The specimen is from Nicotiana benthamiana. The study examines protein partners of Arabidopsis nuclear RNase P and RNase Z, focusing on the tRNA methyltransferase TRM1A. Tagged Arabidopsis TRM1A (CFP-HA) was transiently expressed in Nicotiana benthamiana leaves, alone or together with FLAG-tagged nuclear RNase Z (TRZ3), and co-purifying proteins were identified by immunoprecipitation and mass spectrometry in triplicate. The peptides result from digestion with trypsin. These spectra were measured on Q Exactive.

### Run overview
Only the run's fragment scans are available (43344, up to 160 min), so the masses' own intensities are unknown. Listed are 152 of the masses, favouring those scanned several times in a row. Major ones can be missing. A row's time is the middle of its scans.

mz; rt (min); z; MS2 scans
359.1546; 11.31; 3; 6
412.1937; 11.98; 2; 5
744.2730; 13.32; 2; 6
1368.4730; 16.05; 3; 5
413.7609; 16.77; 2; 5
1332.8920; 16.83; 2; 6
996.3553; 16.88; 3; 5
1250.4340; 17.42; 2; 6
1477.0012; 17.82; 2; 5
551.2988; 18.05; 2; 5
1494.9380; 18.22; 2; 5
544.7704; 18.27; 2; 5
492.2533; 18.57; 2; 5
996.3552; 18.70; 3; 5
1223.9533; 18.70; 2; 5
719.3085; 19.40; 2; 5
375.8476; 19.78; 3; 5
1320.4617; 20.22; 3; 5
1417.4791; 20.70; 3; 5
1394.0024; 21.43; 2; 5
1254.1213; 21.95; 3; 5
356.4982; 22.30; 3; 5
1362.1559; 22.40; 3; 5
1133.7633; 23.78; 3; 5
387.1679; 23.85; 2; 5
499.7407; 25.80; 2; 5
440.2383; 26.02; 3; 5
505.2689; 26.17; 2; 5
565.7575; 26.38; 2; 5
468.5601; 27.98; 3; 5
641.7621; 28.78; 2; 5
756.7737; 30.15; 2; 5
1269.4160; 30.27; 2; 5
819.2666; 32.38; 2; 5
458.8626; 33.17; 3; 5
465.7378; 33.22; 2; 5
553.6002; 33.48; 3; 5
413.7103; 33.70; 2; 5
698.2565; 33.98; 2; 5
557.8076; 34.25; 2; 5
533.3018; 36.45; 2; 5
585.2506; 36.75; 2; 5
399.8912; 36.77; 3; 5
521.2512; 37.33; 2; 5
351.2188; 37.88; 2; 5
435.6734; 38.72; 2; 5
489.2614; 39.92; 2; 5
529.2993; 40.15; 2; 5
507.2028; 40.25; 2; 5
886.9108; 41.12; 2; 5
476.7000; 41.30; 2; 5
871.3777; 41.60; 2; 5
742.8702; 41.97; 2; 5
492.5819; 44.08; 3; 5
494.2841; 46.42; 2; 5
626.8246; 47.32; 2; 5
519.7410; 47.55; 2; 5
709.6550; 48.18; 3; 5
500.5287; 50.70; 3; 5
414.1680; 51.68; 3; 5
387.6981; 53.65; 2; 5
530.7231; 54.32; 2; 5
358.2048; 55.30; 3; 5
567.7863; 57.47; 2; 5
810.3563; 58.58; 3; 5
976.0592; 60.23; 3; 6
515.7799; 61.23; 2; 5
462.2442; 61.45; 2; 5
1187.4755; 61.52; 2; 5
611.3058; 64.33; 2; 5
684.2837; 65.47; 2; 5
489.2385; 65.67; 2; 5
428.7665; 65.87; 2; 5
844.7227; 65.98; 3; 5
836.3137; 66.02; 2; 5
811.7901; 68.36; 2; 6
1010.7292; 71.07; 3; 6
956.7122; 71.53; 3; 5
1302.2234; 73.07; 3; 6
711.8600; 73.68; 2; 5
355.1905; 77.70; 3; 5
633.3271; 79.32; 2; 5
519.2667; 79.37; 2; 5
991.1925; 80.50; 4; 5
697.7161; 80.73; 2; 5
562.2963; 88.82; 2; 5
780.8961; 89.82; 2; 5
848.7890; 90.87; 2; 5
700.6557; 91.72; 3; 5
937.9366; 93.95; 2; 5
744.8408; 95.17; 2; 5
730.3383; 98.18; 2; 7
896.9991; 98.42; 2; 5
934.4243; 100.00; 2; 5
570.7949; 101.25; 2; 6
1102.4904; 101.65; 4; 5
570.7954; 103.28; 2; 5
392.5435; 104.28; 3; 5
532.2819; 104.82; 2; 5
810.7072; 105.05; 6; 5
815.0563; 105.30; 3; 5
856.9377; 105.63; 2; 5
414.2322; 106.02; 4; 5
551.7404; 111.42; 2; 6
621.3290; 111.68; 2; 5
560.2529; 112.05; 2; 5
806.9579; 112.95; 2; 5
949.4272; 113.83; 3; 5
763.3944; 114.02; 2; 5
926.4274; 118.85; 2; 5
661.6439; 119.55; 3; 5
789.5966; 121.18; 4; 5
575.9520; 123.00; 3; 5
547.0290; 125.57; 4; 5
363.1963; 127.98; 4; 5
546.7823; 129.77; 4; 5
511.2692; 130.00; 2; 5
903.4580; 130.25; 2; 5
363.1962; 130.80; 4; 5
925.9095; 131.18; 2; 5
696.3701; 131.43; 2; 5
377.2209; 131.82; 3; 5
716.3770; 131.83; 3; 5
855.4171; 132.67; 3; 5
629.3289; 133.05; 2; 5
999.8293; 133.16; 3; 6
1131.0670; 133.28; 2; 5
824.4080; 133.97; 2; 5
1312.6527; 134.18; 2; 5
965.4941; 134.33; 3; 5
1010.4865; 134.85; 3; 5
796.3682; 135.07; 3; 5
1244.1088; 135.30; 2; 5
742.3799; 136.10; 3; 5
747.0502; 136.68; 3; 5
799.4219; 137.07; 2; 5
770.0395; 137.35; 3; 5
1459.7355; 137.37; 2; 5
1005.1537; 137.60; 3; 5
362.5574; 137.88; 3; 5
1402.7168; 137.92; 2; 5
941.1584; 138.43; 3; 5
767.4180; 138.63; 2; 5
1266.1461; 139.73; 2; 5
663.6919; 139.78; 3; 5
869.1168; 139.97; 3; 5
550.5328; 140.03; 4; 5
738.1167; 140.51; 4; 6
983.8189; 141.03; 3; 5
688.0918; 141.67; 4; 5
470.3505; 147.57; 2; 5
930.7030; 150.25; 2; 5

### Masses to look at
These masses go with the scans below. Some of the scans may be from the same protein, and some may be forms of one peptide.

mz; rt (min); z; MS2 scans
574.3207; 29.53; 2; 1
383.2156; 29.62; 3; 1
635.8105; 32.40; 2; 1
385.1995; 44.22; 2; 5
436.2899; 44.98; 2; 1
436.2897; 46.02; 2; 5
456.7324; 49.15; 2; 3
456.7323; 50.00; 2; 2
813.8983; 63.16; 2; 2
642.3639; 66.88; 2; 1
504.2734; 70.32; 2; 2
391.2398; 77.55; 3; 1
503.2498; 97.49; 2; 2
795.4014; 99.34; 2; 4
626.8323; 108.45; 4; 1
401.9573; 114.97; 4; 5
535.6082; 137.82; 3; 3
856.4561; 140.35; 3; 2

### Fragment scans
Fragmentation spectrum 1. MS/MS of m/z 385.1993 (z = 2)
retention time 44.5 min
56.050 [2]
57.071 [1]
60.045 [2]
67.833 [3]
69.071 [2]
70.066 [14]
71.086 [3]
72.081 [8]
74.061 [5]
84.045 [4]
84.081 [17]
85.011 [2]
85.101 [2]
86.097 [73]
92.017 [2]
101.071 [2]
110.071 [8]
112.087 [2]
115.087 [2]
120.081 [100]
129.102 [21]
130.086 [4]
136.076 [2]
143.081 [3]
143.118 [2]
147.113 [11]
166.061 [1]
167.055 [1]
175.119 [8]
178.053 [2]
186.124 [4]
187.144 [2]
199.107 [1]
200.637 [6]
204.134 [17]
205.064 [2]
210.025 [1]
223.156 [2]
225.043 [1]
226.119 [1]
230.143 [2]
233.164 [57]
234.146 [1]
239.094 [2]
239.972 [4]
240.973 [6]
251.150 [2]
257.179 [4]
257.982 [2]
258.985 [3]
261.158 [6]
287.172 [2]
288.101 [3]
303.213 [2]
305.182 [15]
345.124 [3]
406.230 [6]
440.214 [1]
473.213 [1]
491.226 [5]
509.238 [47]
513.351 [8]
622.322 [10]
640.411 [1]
Plausible peptides:
* FICTTGK (prob. 0.99)
Source protein: Green fluorescent protein (gfp, W6KDG8, Nicotiana benthamiana)
Peak labels: 74.061 Imm-T | 84.081 Imm-K-NH3 | 86.097 Imm-L/I | 120.081 Imm-F | 129.102 y1-H2O | 130.086 y1-NH3 | 147.113 y1 | 186.124 y2-H2O | 204.134 y2 | 205.064 CT internal | 233.164 a2 | 261.158 b2 | 287.172 y3-H2O | 305.182 y3 | 406.230 y4 | 491.226 y5-H2O | 509.238 y5 | 622.322 y6

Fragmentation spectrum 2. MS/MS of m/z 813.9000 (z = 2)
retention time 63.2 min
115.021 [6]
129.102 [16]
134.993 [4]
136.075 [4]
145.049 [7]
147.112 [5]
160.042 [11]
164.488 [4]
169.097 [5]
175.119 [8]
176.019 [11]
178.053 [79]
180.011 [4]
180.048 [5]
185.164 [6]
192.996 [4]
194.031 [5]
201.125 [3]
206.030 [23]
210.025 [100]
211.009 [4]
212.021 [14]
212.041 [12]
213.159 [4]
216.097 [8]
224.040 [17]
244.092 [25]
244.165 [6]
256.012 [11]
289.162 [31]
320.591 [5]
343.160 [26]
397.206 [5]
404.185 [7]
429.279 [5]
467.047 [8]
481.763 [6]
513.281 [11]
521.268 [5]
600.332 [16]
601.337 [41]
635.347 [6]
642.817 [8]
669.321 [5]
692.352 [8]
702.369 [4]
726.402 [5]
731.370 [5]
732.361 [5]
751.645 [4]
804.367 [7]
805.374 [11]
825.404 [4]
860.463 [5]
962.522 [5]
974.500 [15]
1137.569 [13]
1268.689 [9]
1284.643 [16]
Plausible peptides:
* N(deam)QVFYNKTQVN(deam)NR (prob. 0.50)
* NQ(deam)VFYNKTQVN(deam)NR (prob. 0.40)
Source protein: tRNA (guanine(26)-N(2))-dimethyltransferase (LOC104248195, A0A1U7YF24, Nicotiana sylvestris)
Peak labels (best match): 136.075 Imm-Y | 175.119 y1 | 216.097 a2 | 244.092 b2 | 289.162 y2 | 343.160 b3 | 404.185 y3 | 642.817 y10^2+ | 692.352 y11^2+ | 732.361 y6 | 805.374 precursor-NH3^2+ | 860.463 y7 | 974.500 y8 | 1137.569 y9 | 1284.643 y10

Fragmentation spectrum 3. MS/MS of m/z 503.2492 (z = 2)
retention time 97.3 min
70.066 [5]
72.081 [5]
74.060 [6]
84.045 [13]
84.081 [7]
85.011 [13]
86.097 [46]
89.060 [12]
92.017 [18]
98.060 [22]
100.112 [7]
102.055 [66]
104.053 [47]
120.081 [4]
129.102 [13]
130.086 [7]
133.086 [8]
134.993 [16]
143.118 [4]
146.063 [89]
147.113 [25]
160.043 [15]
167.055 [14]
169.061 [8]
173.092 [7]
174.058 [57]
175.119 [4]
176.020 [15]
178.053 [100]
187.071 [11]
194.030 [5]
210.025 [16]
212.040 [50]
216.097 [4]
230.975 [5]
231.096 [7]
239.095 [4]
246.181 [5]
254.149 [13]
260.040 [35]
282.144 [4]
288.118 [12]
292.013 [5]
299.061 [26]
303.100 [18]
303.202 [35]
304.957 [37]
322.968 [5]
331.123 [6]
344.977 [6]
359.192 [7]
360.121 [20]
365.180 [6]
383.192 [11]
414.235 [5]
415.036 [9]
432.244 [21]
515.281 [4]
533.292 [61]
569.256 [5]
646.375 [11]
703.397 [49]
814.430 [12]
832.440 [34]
Plausible peptides:
* (ac)-MEGITEGVK (prob. 0.99)
Source protein: Uncharacterized protein At2g34160-like (LOC104222383, A0A1U7VVT8, Nicotiana sylvestris)
Peak labels: 72.081 Imm-V | 74.060 Imm-T | 84.045 Imm-E-H2O | 84.081 Imm-K-NH3 | 86.097 Imm-L/I | 102.055 Imm-E | 104.053 Imm-M | 129.102 y1-H2O | 130.086 y1-NH3 | 146.063 a1 | 147.113 y1 | 169.061 EG-H2O internal | 174.058 b1 | 187.071 EG internal | 231.096 TE internal | 246.181 y2 | 288.118 TEG internal | 303.100 b2 | 303.202 y3 | 360.121 b3 | 414.235 y4-H2O | 432.244 y4 | 515.281 y5-H2O | 533.292 y5 | 646.375 y6 | 703.397 y7 | 814.430 y8-H2O | 832.440 y8

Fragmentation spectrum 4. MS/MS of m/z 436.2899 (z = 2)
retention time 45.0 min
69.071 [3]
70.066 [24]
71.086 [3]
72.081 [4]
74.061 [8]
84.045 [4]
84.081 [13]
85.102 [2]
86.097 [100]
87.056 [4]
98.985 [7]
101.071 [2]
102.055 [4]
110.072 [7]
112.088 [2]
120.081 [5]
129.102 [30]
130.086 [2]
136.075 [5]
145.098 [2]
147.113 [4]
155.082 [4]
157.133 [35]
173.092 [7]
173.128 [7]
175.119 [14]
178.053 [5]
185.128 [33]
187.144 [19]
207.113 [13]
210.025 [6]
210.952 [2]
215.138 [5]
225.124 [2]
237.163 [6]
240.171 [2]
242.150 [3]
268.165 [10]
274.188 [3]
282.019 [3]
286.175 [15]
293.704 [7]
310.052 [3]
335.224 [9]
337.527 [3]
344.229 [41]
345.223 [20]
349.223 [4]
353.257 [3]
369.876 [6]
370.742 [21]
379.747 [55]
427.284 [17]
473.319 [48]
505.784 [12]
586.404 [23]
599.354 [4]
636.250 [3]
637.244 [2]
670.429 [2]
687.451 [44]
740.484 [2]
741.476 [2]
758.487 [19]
Plausible peptides:
* IATIKAVR (prob. 0.99)
Source protein: Large ribosomal subunit protein bL12c (P36688, Nicotiana sylvestris) (or a close relative)
Peak labels: 72.081 Imm-V | 74.061 Imm-T | 84.081 Imm-K-NH3 | 86.097 Imm-L/I | 112.088 Imm-R-NH3 | 145.098 AT-CO internal | 155.082 AT-H2O internal | 157.133 a2 | 173.092 AT internal | 175.119 y1 | 185.128 b2 | 187.144 TI-CO internal | 215.138 TI internal | 237.163 y4^2+ | 268.165 b3-H2O | 274.188 y2 | 286.175 b3 | 293.704 y5^2+ | 335.224 y6-H2O^2+ | 344.229 y6^2+ | 345.223 y3 | 370.742 y7-H2O^2+ | 379.747 y7^2+ | 427.284 precursor-H2O^2+ | 473.319 y4 | 586.404 y5 | 670.429 y6-NH3 | 687.451 y6 | 740.484 y7-H2O | 758.487 y7

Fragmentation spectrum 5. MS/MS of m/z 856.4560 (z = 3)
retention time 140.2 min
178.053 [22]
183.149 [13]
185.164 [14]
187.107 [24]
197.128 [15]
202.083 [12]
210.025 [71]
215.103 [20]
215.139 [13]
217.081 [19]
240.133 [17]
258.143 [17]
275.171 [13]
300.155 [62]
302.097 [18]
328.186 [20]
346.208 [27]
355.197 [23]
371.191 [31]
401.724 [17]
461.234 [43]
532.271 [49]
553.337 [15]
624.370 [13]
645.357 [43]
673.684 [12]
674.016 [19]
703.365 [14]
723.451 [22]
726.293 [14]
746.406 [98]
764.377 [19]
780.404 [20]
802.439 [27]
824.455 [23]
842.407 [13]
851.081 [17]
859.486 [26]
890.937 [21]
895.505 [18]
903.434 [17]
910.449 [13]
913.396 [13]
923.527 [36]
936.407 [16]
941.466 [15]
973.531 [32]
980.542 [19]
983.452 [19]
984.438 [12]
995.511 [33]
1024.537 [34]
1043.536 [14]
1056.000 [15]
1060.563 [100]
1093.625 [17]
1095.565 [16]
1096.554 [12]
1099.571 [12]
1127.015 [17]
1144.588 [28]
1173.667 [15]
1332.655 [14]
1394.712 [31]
Plausible peptides:
* AVEAPEKVVGLGDEISNLTLADAQK (prob. 0.99)
Source protein: a variant or close relative of Large ribosomal subunit protein bL12c (P36688, Nicotiana sylvestris)
Peak labels: 197.128 LT-H2O internal | 202.083 SN internal | 215.139 LT internal | 258.143 y2-NH3 | 275.171 y2 | 300.155 b3 | 302.097 GDE internal | 346.208 y3 | 355.197 PEK internal | 371.191 b4 | 461.234 y4 | 532.271 y5 | 553.337 PEKVV internal | 645.357 y6 | 746.406 y7 | 824.455 b8 | 859.486 y8 | 923.527 b9 | 973.531 y9 | 980.542 b10 | 1043.536 y10-NH3 | 1060.563 y10 | 1093.625 b11 | 1394.712 b14

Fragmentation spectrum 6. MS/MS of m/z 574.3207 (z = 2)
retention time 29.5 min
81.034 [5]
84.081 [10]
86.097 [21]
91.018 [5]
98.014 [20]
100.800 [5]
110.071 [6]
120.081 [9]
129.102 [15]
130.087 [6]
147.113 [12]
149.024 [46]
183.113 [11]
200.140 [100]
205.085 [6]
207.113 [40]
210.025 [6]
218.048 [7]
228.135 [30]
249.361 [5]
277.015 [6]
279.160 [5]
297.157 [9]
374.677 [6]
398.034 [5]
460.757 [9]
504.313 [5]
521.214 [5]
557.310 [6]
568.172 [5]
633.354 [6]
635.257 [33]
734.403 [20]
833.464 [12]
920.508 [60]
Plausible peptides:
* NISVTETQKK (prob. 0.99)
Source protein: Uncharacterized protein At2g34160-like (LOC104222383, A0A1U7VVT8, Nicotiana sylvestris)
Peak labels: 84.081 Imm-K-NH3 | 86.097 Imm-L/I | 129.102 y1-H2O | 130.087 y1-NH3 | 147.113 y1 | 200.140 a2 | 228.135 b2 | 297.157 b3-H2O | 460.757 y8^2+ | 504.313 y4 | 633.354 y5 | 734.403 y6 | 833.464 y7 | 920.508 y8

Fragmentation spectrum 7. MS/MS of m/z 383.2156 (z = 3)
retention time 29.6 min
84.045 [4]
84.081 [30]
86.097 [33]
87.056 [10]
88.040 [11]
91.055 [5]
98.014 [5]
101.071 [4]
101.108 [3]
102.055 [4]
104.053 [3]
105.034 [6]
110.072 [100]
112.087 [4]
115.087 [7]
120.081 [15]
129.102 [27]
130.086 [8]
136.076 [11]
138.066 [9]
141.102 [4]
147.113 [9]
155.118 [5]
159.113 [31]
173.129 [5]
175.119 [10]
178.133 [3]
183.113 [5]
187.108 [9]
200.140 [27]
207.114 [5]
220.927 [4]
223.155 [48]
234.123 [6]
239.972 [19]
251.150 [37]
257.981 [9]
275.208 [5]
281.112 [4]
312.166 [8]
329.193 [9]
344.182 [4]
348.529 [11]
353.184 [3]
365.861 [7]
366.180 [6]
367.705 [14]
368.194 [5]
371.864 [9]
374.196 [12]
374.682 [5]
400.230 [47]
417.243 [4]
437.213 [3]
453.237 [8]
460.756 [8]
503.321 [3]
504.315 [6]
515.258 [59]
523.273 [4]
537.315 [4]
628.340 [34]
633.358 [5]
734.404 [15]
The same neutral mass as scan 6, at another charge and at about the same time. Recurring here: that scan's y1, y4, y5, y6 and y8^2+.
Plausible peptides:
* NISVTETQKK (prob. 0.99)
Source protein: Uncharacterized protein At2g34160-like (LOC104222383, A0A1U7VVT8, Nicotiana sylvestris)
Peak labels: 84.045 Imm-E-H2O | 84.081 Imm-K-NH3 | 86.097 Imm-L/I | 87.056 a1 | 101.071 Imm-Q | 101.108 Imm-K | 102.055 Imm-E | 129.102 y1-H2O | 130.086 y1-NH3 | 147.113 y1 | 200.140 a2 | 275.208 y2 | 367.705 y6^2+ | 417.243 y7^2+ | 460.756 y8^2+ | 504.315 y4 | 633.358 y5 | 734.404 y6
Likely interfering peptide: HLDAPGR (2+, m/z 383.20): 175.119 y1 | 251.150 b2 | 329.193 y3 | 366.180 b3 | 400.230 y4 | 437.213 b4 | 515.258 y5 | 628.340 y6

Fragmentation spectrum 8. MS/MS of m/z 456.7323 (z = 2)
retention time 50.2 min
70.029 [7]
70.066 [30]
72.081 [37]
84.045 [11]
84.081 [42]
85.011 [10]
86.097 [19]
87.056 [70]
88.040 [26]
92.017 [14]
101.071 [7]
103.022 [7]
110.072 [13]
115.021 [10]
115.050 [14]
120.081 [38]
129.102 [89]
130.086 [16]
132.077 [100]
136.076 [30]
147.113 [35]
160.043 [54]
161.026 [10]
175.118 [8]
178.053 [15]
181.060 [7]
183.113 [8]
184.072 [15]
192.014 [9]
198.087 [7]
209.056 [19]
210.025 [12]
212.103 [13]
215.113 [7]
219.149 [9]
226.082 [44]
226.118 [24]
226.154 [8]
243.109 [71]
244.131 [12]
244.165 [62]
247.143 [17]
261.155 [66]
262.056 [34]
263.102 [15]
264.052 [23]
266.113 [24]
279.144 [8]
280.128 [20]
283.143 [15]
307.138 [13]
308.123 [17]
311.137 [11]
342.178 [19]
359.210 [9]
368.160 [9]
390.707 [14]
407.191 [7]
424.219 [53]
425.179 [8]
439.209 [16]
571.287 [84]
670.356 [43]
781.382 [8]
Plausible peptides:
* NQVFYNK (prob. 0.99)
Source protein: tRNA (guanine(26)-N(2))-dimethyltransferase (LOC104248195, A0A1U7YF24, Nicotiana sylvestris)
Peak labels: 72.081 Imm-V | 84.045 Imm-Q-NH3 | 84.081 Imm-K-NH3 | 87.056 a1 | 101.071 Imm-Q | 120.081 Imm-F | 129.102 y1-H2O | 130.086 y1-NH3 | 136.076 Imm-Y | 147.113 y1 | 215.113 a2 | 219.149 VF-CO internal | 226.082 b2-NH3 | 243.109 b2 | 244.131 y2-NH3 | 247.143 VF internal | 261.155 y2 | 283.143 FY-CO internal | 311.137 FY internal | 342.178 b3 | 407.191 y3-NH3 | 424.219 y3 | 425.179 FYN internal | 571.287 y4 | 670.356 y5 | 781.382 y6-NH3

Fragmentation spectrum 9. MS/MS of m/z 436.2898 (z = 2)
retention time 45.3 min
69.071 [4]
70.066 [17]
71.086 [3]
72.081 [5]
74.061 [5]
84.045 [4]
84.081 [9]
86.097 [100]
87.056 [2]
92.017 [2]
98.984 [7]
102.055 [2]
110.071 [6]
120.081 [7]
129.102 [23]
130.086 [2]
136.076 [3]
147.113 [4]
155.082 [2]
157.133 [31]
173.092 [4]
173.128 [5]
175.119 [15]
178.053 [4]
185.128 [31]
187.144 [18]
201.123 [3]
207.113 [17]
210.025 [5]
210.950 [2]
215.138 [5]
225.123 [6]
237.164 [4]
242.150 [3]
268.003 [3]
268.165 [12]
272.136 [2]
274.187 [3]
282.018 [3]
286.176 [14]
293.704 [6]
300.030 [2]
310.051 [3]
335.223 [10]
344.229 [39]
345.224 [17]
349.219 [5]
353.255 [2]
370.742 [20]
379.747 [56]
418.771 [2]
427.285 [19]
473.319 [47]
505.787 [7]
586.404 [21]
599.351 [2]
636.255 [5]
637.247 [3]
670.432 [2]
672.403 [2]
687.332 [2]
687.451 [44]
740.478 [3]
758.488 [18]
Same precursor as scan 4 and at about the same time. The peaks in common include that scan's y4, y4^2+, y5, y5^2+, y6, y6^2+, y7 and y7^2+.
Plausible peptides:
* IATIKAVR (prob. 0.99)
Source protein: Large ribosomal subunit protein bL12c (P36688, Nicotiana sylvestris) (or a close relative)
Peak labels: 72.081 Imm-V | 74.061 Imm-T | 84.081 Imm-K-NH3 | 86.097 Imm-L/I | 155.082 AT-H2O internal | 157.133 a2 | 173.092 AT internal | 175.119 y1 | 185.128 b2 | 187.144 TI-CO internal | 215.138 TI internal | 237.164 y4^2+ | 268.165 b3-H2O | 274.187 y2 | 286.176 b3 | 293.704 y5^2+ | 335.223 y6-H2O^2+ | 344.229 y6^2+ | 345.224 y3 | 370.742 y7-H2O^2+ | 379.747 y7^2+ | 427.285 precursor-H2O^2+ | 473.319 y4 | 586.404 y5 | 687.451 y6 | 740.478 y7-H2O | 758.488 y7

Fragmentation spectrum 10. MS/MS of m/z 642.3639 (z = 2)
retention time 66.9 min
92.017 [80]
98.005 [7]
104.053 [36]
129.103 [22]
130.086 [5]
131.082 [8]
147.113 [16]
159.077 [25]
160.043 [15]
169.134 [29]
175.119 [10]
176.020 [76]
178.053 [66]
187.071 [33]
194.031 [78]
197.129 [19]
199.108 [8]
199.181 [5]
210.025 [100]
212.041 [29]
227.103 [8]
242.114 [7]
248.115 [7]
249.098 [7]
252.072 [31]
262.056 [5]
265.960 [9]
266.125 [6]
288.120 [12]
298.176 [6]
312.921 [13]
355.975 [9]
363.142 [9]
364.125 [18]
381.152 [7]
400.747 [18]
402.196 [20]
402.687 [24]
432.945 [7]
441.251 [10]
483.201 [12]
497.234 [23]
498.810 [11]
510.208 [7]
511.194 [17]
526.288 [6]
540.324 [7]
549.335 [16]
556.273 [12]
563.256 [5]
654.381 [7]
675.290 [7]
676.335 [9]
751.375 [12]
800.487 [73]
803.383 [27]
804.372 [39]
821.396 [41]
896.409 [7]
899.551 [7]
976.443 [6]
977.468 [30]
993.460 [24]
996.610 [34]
Plausible peptides:
* GETPVPESVLKK (prob. 0.90)
Source protein: 60S ribosomal protein L7-4-like (LOC104243409, A0A1U7YCC0, Nicotiana sylvestris)
Peak labels: 129.103 y1-H2O | 130.086 y1-NH3 | 147.113 y1 | 159.077 a2 | 187.071 b2 | 288.120 b3 | 400.747 y7^2+ | 498.810 y9^2+ | 540.324 y10-H2O^2+ | 549.335 y10^2+ | 800.487 y7 | 899.551 y8 | 996.610 y9

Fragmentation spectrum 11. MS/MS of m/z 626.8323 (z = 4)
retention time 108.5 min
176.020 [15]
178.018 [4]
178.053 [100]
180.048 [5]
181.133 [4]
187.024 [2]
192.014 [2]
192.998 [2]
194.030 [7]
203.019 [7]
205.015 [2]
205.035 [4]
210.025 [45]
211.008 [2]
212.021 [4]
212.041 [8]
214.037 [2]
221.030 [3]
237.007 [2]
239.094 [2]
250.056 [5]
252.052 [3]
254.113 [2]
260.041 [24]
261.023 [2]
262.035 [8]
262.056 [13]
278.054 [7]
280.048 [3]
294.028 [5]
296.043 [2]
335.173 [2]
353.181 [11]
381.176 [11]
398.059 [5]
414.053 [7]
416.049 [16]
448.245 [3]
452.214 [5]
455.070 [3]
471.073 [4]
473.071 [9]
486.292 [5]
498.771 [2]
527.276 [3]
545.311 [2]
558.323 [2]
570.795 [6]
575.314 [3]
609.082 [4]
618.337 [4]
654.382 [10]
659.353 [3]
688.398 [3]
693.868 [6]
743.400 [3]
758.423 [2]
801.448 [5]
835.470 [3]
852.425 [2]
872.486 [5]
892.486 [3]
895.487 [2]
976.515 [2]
Plausible peptides: not identified

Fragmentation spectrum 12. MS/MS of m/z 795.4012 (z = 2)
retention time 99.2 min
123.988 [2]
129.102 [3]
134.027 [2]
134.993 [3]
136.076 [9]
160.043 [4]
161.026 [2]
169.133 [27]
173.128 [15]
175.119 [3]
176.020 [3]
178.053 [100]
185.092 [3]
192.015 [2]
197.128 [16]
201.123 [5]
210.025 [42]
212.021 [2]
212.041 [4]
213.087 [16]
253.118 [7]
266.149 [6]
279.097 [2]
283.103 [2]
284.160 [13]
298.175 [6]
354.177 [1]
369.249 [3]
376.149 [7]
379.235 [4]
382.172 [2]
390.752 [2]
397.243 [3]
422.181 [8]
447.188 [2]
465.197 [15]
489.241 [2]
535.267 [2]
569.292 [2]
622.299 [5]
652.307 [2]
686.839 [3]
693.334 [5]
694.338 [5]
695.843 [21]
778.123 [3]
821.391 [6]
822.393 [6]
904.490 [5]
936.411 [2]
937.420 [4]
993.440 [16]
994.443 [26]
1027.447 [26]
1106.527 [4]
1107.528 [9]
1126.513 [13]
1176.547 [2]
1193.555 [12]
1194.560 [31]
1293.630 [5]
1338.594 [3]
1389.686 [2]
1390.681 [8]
Plausible peptides: none found

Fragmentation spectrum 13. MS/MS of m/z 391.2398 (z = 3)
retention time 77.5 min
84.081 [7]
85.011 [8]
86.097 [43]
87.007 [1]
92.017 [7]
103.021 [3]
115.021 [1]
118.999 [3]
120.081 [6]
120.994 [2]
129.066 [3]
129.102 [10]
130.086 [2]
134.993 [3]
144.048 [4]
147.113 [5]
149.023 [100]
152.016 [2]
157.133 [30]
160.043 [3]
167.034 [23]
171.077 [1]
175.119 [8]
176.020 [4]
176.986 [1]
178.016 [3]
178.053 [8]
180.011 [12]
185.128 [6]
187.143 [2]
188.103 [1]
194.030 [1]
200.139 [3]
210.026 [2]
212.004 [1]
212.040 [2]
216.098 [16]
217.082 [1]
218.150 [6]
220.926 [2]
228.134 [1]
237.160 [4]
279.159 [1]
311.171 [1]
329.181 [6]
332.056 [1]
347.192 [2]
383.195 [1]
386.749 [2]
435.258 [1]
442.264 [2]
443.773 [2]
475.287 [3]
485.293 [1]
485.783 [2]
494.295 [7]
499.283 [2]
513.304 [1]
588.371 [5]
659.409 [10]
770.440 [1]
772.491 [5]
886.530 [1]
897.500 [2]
Plausible peptides:
* ALTNLALKEAK (prob. 0.99)
Source protein: a variant or close relative of Large ribosomal subunit protein bL12c (P36688, Nicotiana sylvestris)
Peak labels: 84.081 Imm-K-NH3 | 86.097 Imm-L/I | 129.102 y1-H2O | 130.086 y1-NH3 | 147.113 y1 | 157.133 a2 | 185.128 b2 | 200.139 y2-H2O | 218.150 y2 | 329.181 y3-H2O | 347.192 y3 | 383.195 b4-NH3 | 386.749 y7^2+ | 435.258 y8-NH3^2+ | 442.264 LTNL internal | 443.773 y8^2+ | 475.287 y4 | 485.293 y9-H2O^2+ | 485.783 y9-NH3^2+ | 494.295 y9^2+ | 513.304 b5 | 588.371 y5 | 659.409 y6 | 772.491 y7 | 886.530 y8

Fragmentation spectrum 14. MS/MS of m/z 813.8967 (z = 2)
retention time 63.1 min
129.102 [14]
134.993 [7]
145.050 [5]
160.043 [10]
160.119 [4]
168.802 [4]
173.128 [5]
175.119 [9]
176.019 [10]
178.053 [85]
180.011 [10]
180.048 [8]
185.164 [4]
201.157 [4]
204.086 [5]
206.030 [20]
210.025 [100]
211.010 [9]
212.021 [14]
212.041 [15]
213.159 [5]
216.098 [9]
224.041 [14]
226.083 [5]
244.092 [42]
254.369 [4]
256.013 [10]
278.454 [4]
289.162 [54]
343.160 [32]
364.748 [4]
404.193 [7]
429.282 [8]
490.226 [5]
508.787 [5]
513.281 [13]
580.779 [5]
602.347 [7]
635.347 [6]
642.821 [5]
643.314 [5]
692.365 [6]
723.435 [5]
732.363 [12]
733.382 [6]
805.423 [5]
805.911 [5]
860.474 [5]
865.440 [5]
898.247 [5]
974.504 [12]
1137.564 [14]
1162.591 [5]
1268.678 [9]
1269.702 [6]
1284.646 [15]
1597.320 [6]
Plausible peptides:
* N(deam)QVFYNKTQVN(deam)NR (prob. 0.60)
* NQ(deam)VFYNKTQVN(deam)NR (prob. 0.35)
Source protein: tRNA (guanine(26)-N(2))-dimethyltransferase (LOC104248195, A0A1U7YF24, Nicotiana sylvestris)
Peak labels (best match): 175.119 y1 | 216.098 a2 | 226.083 b2-H2O | 244.092 b2 | 289.162 y2 | 343.160 b3 | 404.193 y3 | 490.226 b4 | 642.821 y10^2+ | 692.365 y11^2+ | 732.363 y6 | 974.504 y8 | 1137.564 y9 | 1284.646 y10

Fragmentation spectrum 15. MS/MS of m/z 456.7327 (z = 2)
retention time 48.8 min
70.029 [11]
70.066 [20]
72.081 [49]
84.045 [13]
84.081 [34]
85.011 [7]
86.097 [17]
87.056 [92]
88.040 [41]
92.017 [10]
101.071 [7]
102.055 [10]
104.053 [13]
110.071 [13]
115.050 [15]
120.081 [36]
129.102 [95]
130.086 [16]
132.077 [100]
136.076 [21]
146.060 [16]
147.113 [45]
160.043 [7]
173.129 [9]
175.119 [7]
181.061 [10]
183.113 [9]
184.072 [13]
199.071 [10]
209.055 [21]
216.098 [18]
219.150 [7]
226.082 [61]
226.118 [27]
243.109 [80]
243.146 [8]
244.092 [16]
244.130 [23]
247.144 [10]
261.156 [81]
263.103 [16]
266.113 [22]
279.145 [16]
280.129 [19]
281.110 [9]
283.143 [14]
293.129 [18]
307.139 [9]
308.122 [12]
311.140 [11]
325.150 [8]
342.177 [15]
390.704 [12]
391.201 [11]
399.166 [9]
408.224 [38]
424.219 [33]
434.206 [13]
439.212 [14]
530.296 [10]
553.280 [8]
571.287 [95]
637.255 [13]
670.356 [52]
The same precursor as scan 8. Recurring here: scan 8's b2, b3, y1, y2, y3, y4 and y5.
Plausible peptides:
* NQVFYNK (prob. 0.99)
Source protein: tRNA (guanine(26)-N(2))-dimethyltransferase (LOC104248195, A0A1U7YF24, Nicotiana sylvestris)
Peak labels: 72.081 Imm-V | 84.045 Imm-Q-NH3 | 84.081 Imm-K-NH3 | 87.056 a1 | 101.071 Imm-Q | 120.081 Imm-F | 129.102 y1-H2O | 130.086 y1-NH3 | 136.076 Imm-Y | 147.113 y1 | 219.150 VF-CO internal | 226.082 b2-NH3 | 243.109 b2 | 243.146 y2-H2O | 244.130 y2-NH3 | 247.144 VF internal | 261.156 y2 | 283.143 FY-CO internal | 311.140 FY internal | 325.150 b3-NH3 | 342.177 b3 | 391.201 y6-NH3^2+ | 424.219 y3 | 553.280 y4-H2O | 571.287 y4 | 670.356 y5

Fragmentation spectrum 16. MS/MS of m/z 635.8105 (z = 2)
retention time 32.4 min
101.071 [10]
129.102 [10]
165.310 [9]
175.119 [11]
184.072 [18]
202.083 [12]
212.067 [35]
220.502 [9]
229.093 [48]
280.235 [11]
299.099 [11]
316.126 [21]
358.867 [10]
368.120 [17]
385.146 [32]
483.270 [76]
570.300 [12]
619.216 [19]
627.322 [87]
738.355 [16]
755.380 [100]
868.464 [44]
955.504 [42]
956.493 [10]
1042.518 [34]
Plausible peptides:
* NNSSIQGSPGPGR (prob. 0.99)
Source protein: Heterogeneous nuclear ribonucleoprotein 1-like (LOC104217335, A0A1U7VTY2, Nicotiana sylvestris)
Peak labels: 101.071 Imm-Q | 175.119 y1 | 184.072 NS-H2O internal | 202.083 NS internal | 212.067 b2-NH3 | 229.093 b2 | 299.099 b3-NH3 | 316.126 b3 | 385.146 b4-H2O | 483.270 y5 | 570.300 y6 | 627.322 y7 | 738.355 y8-NH3 | 755.380 y8 | 868.464 y9 | 955.504 y10

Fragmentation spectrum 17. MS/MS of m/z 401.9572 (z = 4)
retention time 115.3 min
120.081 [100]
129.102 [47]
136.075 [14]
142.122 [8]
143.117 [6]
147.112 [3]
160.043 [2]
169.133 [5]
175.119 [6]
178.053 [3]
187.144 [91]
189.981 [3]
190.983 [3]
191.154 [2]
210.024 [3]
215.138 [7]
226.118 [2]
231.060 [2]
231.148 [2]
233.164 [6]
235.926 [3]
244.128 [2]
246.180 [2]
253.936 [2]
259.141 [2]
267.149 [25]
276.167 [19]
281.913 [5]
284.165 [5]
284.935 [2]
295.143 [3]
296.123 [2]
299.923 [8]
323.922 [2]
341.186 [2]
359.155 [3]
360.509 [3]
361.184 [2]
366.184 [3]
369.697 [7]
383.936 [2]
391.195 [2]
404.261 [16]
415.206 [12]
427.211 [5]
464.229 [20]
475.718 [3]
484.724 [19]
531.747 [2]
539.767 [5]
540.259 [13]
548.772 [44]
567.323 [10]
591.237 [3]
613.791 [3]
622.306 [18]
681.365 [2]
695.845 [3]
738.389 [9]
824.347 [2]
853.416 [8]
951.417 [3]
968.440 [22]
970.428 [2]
Plausible peptides:
* TIFFKDDGNYKTR (prob. 0.99)
Source protein: Green fluorescent protein (gfp, W6KDG8, Nicotiana benthamiana)
Peak labels: 120.081 Imm-F | 136.075 Imm-Y | 175.119 y1 | 187.144 a2 | 215.138 b2 | 231.060 DD internal | 244.128 KD internal | 259.141 y2-NH3 | 267.149 FF-CO internal | 276.167 y2 | 284.165 y4^2+ | 295.143 FF internal | 341.186 y5^2+ | 359.155 KDD internal | 361.184 y6-NH3^2+ | 366.184 y9^3+ | 369.697 y6^2+ | 391.195 FKD internal | 404.261 y3 | 415.206 y10^3+ | 427.211 y7^2+ | 464.229 y11^3+ | 475.718 y8-H2O^2+ | 484.724 y8^2+ | 539.767 y9-H2O^2+ | 540.259 y9-NH3^2+ | 548.772 y9^2+ | 567.323 y4 | 613.791 y10-NH3^2+ | 622.306 y10^2+ | 681.365 y5 | 695.845 y11^2+ | 738.389 y6 | 853.416 y7 | 951.417 y8-NH3 | 968.440 y8

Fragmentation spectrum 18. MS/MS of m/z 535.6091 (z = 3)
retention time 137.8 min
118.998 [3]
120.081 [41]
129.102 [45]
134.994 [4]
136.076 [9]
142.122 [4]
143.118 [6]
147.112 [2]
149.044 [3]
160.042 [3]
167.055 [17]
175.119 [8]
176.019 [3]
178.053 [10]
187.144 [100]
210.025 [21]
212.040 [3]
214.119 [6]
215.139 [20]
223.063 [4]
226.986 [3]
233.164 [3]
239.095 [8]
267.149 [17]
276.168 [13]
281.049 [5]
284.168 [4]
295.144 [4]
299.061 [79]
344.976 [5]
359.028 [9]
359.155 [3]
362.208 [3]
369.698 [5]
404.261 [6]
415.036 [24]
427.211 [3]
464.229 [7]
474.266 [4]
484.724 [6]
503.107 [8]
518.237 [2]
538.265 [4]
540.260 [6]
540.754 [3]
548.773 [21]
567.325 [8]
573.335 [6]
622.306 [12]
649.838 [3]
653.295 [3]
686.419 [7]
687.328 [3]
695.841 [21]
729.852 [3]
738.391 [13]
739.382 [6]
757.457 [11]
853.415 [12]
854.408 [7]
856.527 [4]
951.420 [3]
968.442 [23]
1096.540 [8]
The same neutral mass as scan 17, in a different charge state, but 22 min later. Shared peaks include that scan's y7, y7^2+, y8, y8^2+, y9^2+, y10^2+, y11^2+ and y11^3+.
Plausible peptides:
* TIFFKDDGNYKTR (prob. 0.99)
Source protein: Green fluorescent protein (gfp, W6KDG8, Nicotiana benthamiana)
Peak labels: 120.081 Imm-F | 136.076 Imm-Y | 175.119 y1 | 187.144 a2 | 215.139 b2 | 267.149 FF-CO internal | 276.168 y2 | 284.168 y4^2+ | 295.144 FF internal | 359.155 KDD internal | 362.208 b3 | 369.698 y6^2+ | 404.261 y3 | 427.211 y7^2+ | 464.229 y11^3+ | 484.724 y8^2+ | 538.265 FFKD internal | 540.260 y9-NH3^2+ | 548.773 y9^2+ | 567.325 y4 | 622.306 y10^2+ | 687.328 y11-NH3^2+ | 695.841 y11^2+ | 738.391 y6 | 853.415 y7 | 951.420 y8-NH3 | 968.442 y8 | 1096.540 y9

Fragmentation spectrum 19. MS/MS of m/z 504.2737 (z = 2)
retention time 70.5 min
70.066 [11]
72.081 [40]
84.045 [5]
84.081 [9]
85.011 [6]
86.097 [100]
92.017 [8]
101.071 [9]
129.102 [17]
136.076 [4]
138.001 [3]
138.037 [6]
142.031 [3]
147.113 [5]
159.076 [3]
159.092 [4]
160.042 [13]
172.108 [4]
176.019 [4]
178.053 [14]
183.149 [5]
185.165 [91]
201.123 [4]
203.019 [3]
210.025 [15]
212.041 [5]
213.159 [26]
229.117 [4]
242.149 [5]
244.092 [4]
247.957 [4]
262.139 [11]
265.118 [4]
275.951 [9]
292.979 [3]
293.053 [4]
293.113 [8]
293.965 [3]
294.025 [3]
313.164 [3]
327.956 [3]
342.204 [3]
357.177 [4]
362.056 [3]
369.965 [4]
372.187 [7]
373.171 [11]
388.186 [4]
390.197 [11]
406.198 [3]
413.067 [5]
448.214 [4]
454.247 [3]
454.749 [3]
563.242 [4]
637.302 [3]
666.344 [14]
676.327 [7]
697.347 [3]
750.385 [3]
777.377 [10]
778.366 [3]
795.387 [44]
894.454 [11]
Plausible peptides:
* LVEYLQDK (prob. 0.90)
Source protein: Large ribosomal subunit protein bL12c (P36688, Nicotiana sylvestris) (or a close relative)
Peak labels: 72.081 Imm-V | 84.045 Imm-E-H2O | 84.081 Imm-K-NH3 | 86.097 Imm-L/I | 101.071 Imm-Q | 129.102 y1-H2O | 136.076 Imm-Y | 147.113 y1 | 185.165 a2 | 201.123 VE-CO internal | 213.159 b2 | 229.117 VE internal | 242.149 LQ internal | 244.092 QD internal | 262.139 y2 | 265.118 EY-CO internal | 293.113 EY internal | 342.204 b3 | 357.177 LQD internal | 372.187 y3-H2O | 373.171 y3-NH3 | 388.186 EYL-H2O internal | 390.197 y3 | 406.198 EYL internal | 666.344 y5 | 777.377 y6-H2O | 778.366 y6-NH3 | 795.387 y6 | 894.454 y7

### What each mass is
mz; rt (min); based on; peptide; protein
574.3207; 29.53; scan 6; NISVTETQKK; Uncharacterized protein At2g34160-like (A0A1U7VVT8)
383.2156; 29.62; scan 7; NISVTETQKK; Uncharacterized protein At2g34160-like (A0A1U7VVT8)
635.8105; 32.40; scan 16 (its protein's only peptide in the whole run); NNSSIQGSPGPGR; Heterogeneous nuclear ribonucleoprotein 1-like (A0A1U7VTY2) (rests on one peptide)
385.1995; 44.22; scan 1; FICTTGK; gfp
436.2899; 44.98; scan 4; IATIKAVR; Large ribosomal subunit protein bL12c (P36688) (or a close relative)
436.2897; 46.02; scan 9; IATIKAVR; Large ribosomal subunit protein bL12c (P36688) (or a close relative)
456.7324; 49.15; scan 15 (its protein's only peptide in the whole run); NQVFYNK; tRNA (guanine(26)-N(2))-dimethyltransferase (A0A1U7YF24) (rests on one peptide)
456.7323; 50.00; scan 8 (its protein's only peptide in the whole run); NQVFYNK; tRNA (guanine(26)-N(2))-dimethyltransferase (A0A1U7YF24) (rests on one peptide)
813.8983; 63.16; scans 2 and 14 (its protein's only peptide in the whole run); N(deam)QVFYNKTQVN(deam)NR (site uncertain); tRNA (guanine(26)-N(2))-dimethyltransferase (A0A1U7YF24) (rests on one peptide)
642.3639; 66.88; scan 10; GETPVPESVLKK; 60S ribosomal protein L7-4-like (A0A1U7YCC0)
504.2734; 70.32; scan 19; LVEYLQDK; Large ribosomal subunit protein bL12c (P36688) (or a close relative)
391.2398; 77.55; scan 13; ALTNLALKEAK; a variant or close relative of Large ribosomal subunit protein bL12c (P36688)
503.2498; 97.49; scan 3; (ac)-MEGITEGVK; Uncharacterized protein At2g34160-like (A0A1U7VVT8)
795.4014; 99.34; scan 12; unlabelled; -
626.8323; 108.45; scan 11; unlabelled; -
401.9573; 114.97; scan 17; TIFFKDDGNYKTR; gfp
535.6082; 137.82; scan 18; TIFFKDDGNYKTR; gfp
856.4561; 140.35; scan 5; AVEAPEKVVGLGDEISNLTLADAQK; a variant or close relative of Large ribosomal subunit protein bL12c (P36688)

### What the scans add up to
- Scans 1, 17 and 18: 2 peptides of Green fluorescent protein (gfp, W6KDG8, Nicotiana benthamiana). These scans cover residues 46-52 and 97-109 of its 238 residues.
- Scans 2, 8, 14 and 15: 2 peptides of tRNA (guanine(26)-N(2))-dimethyltransferase (LOC104248195, A0A1U7YF24, Nicotiana sylvestris). These scans cover residues 39-51 of its 565 residues.
- Scans 3, 6 and 7: 2 peptides of Uncharacterized protein At2g34160-like (LOC104222383, A0A1U7VVT8, Nicotiana sylvestris). These scans cover residues 1-19 of its 127 residues.
- Scans 4, 5, 9, 13 and 19: 4 peptides of Large ribosomal subunit protein bL12c (P36688, Nicotiana sylvestris) or of its close relatives.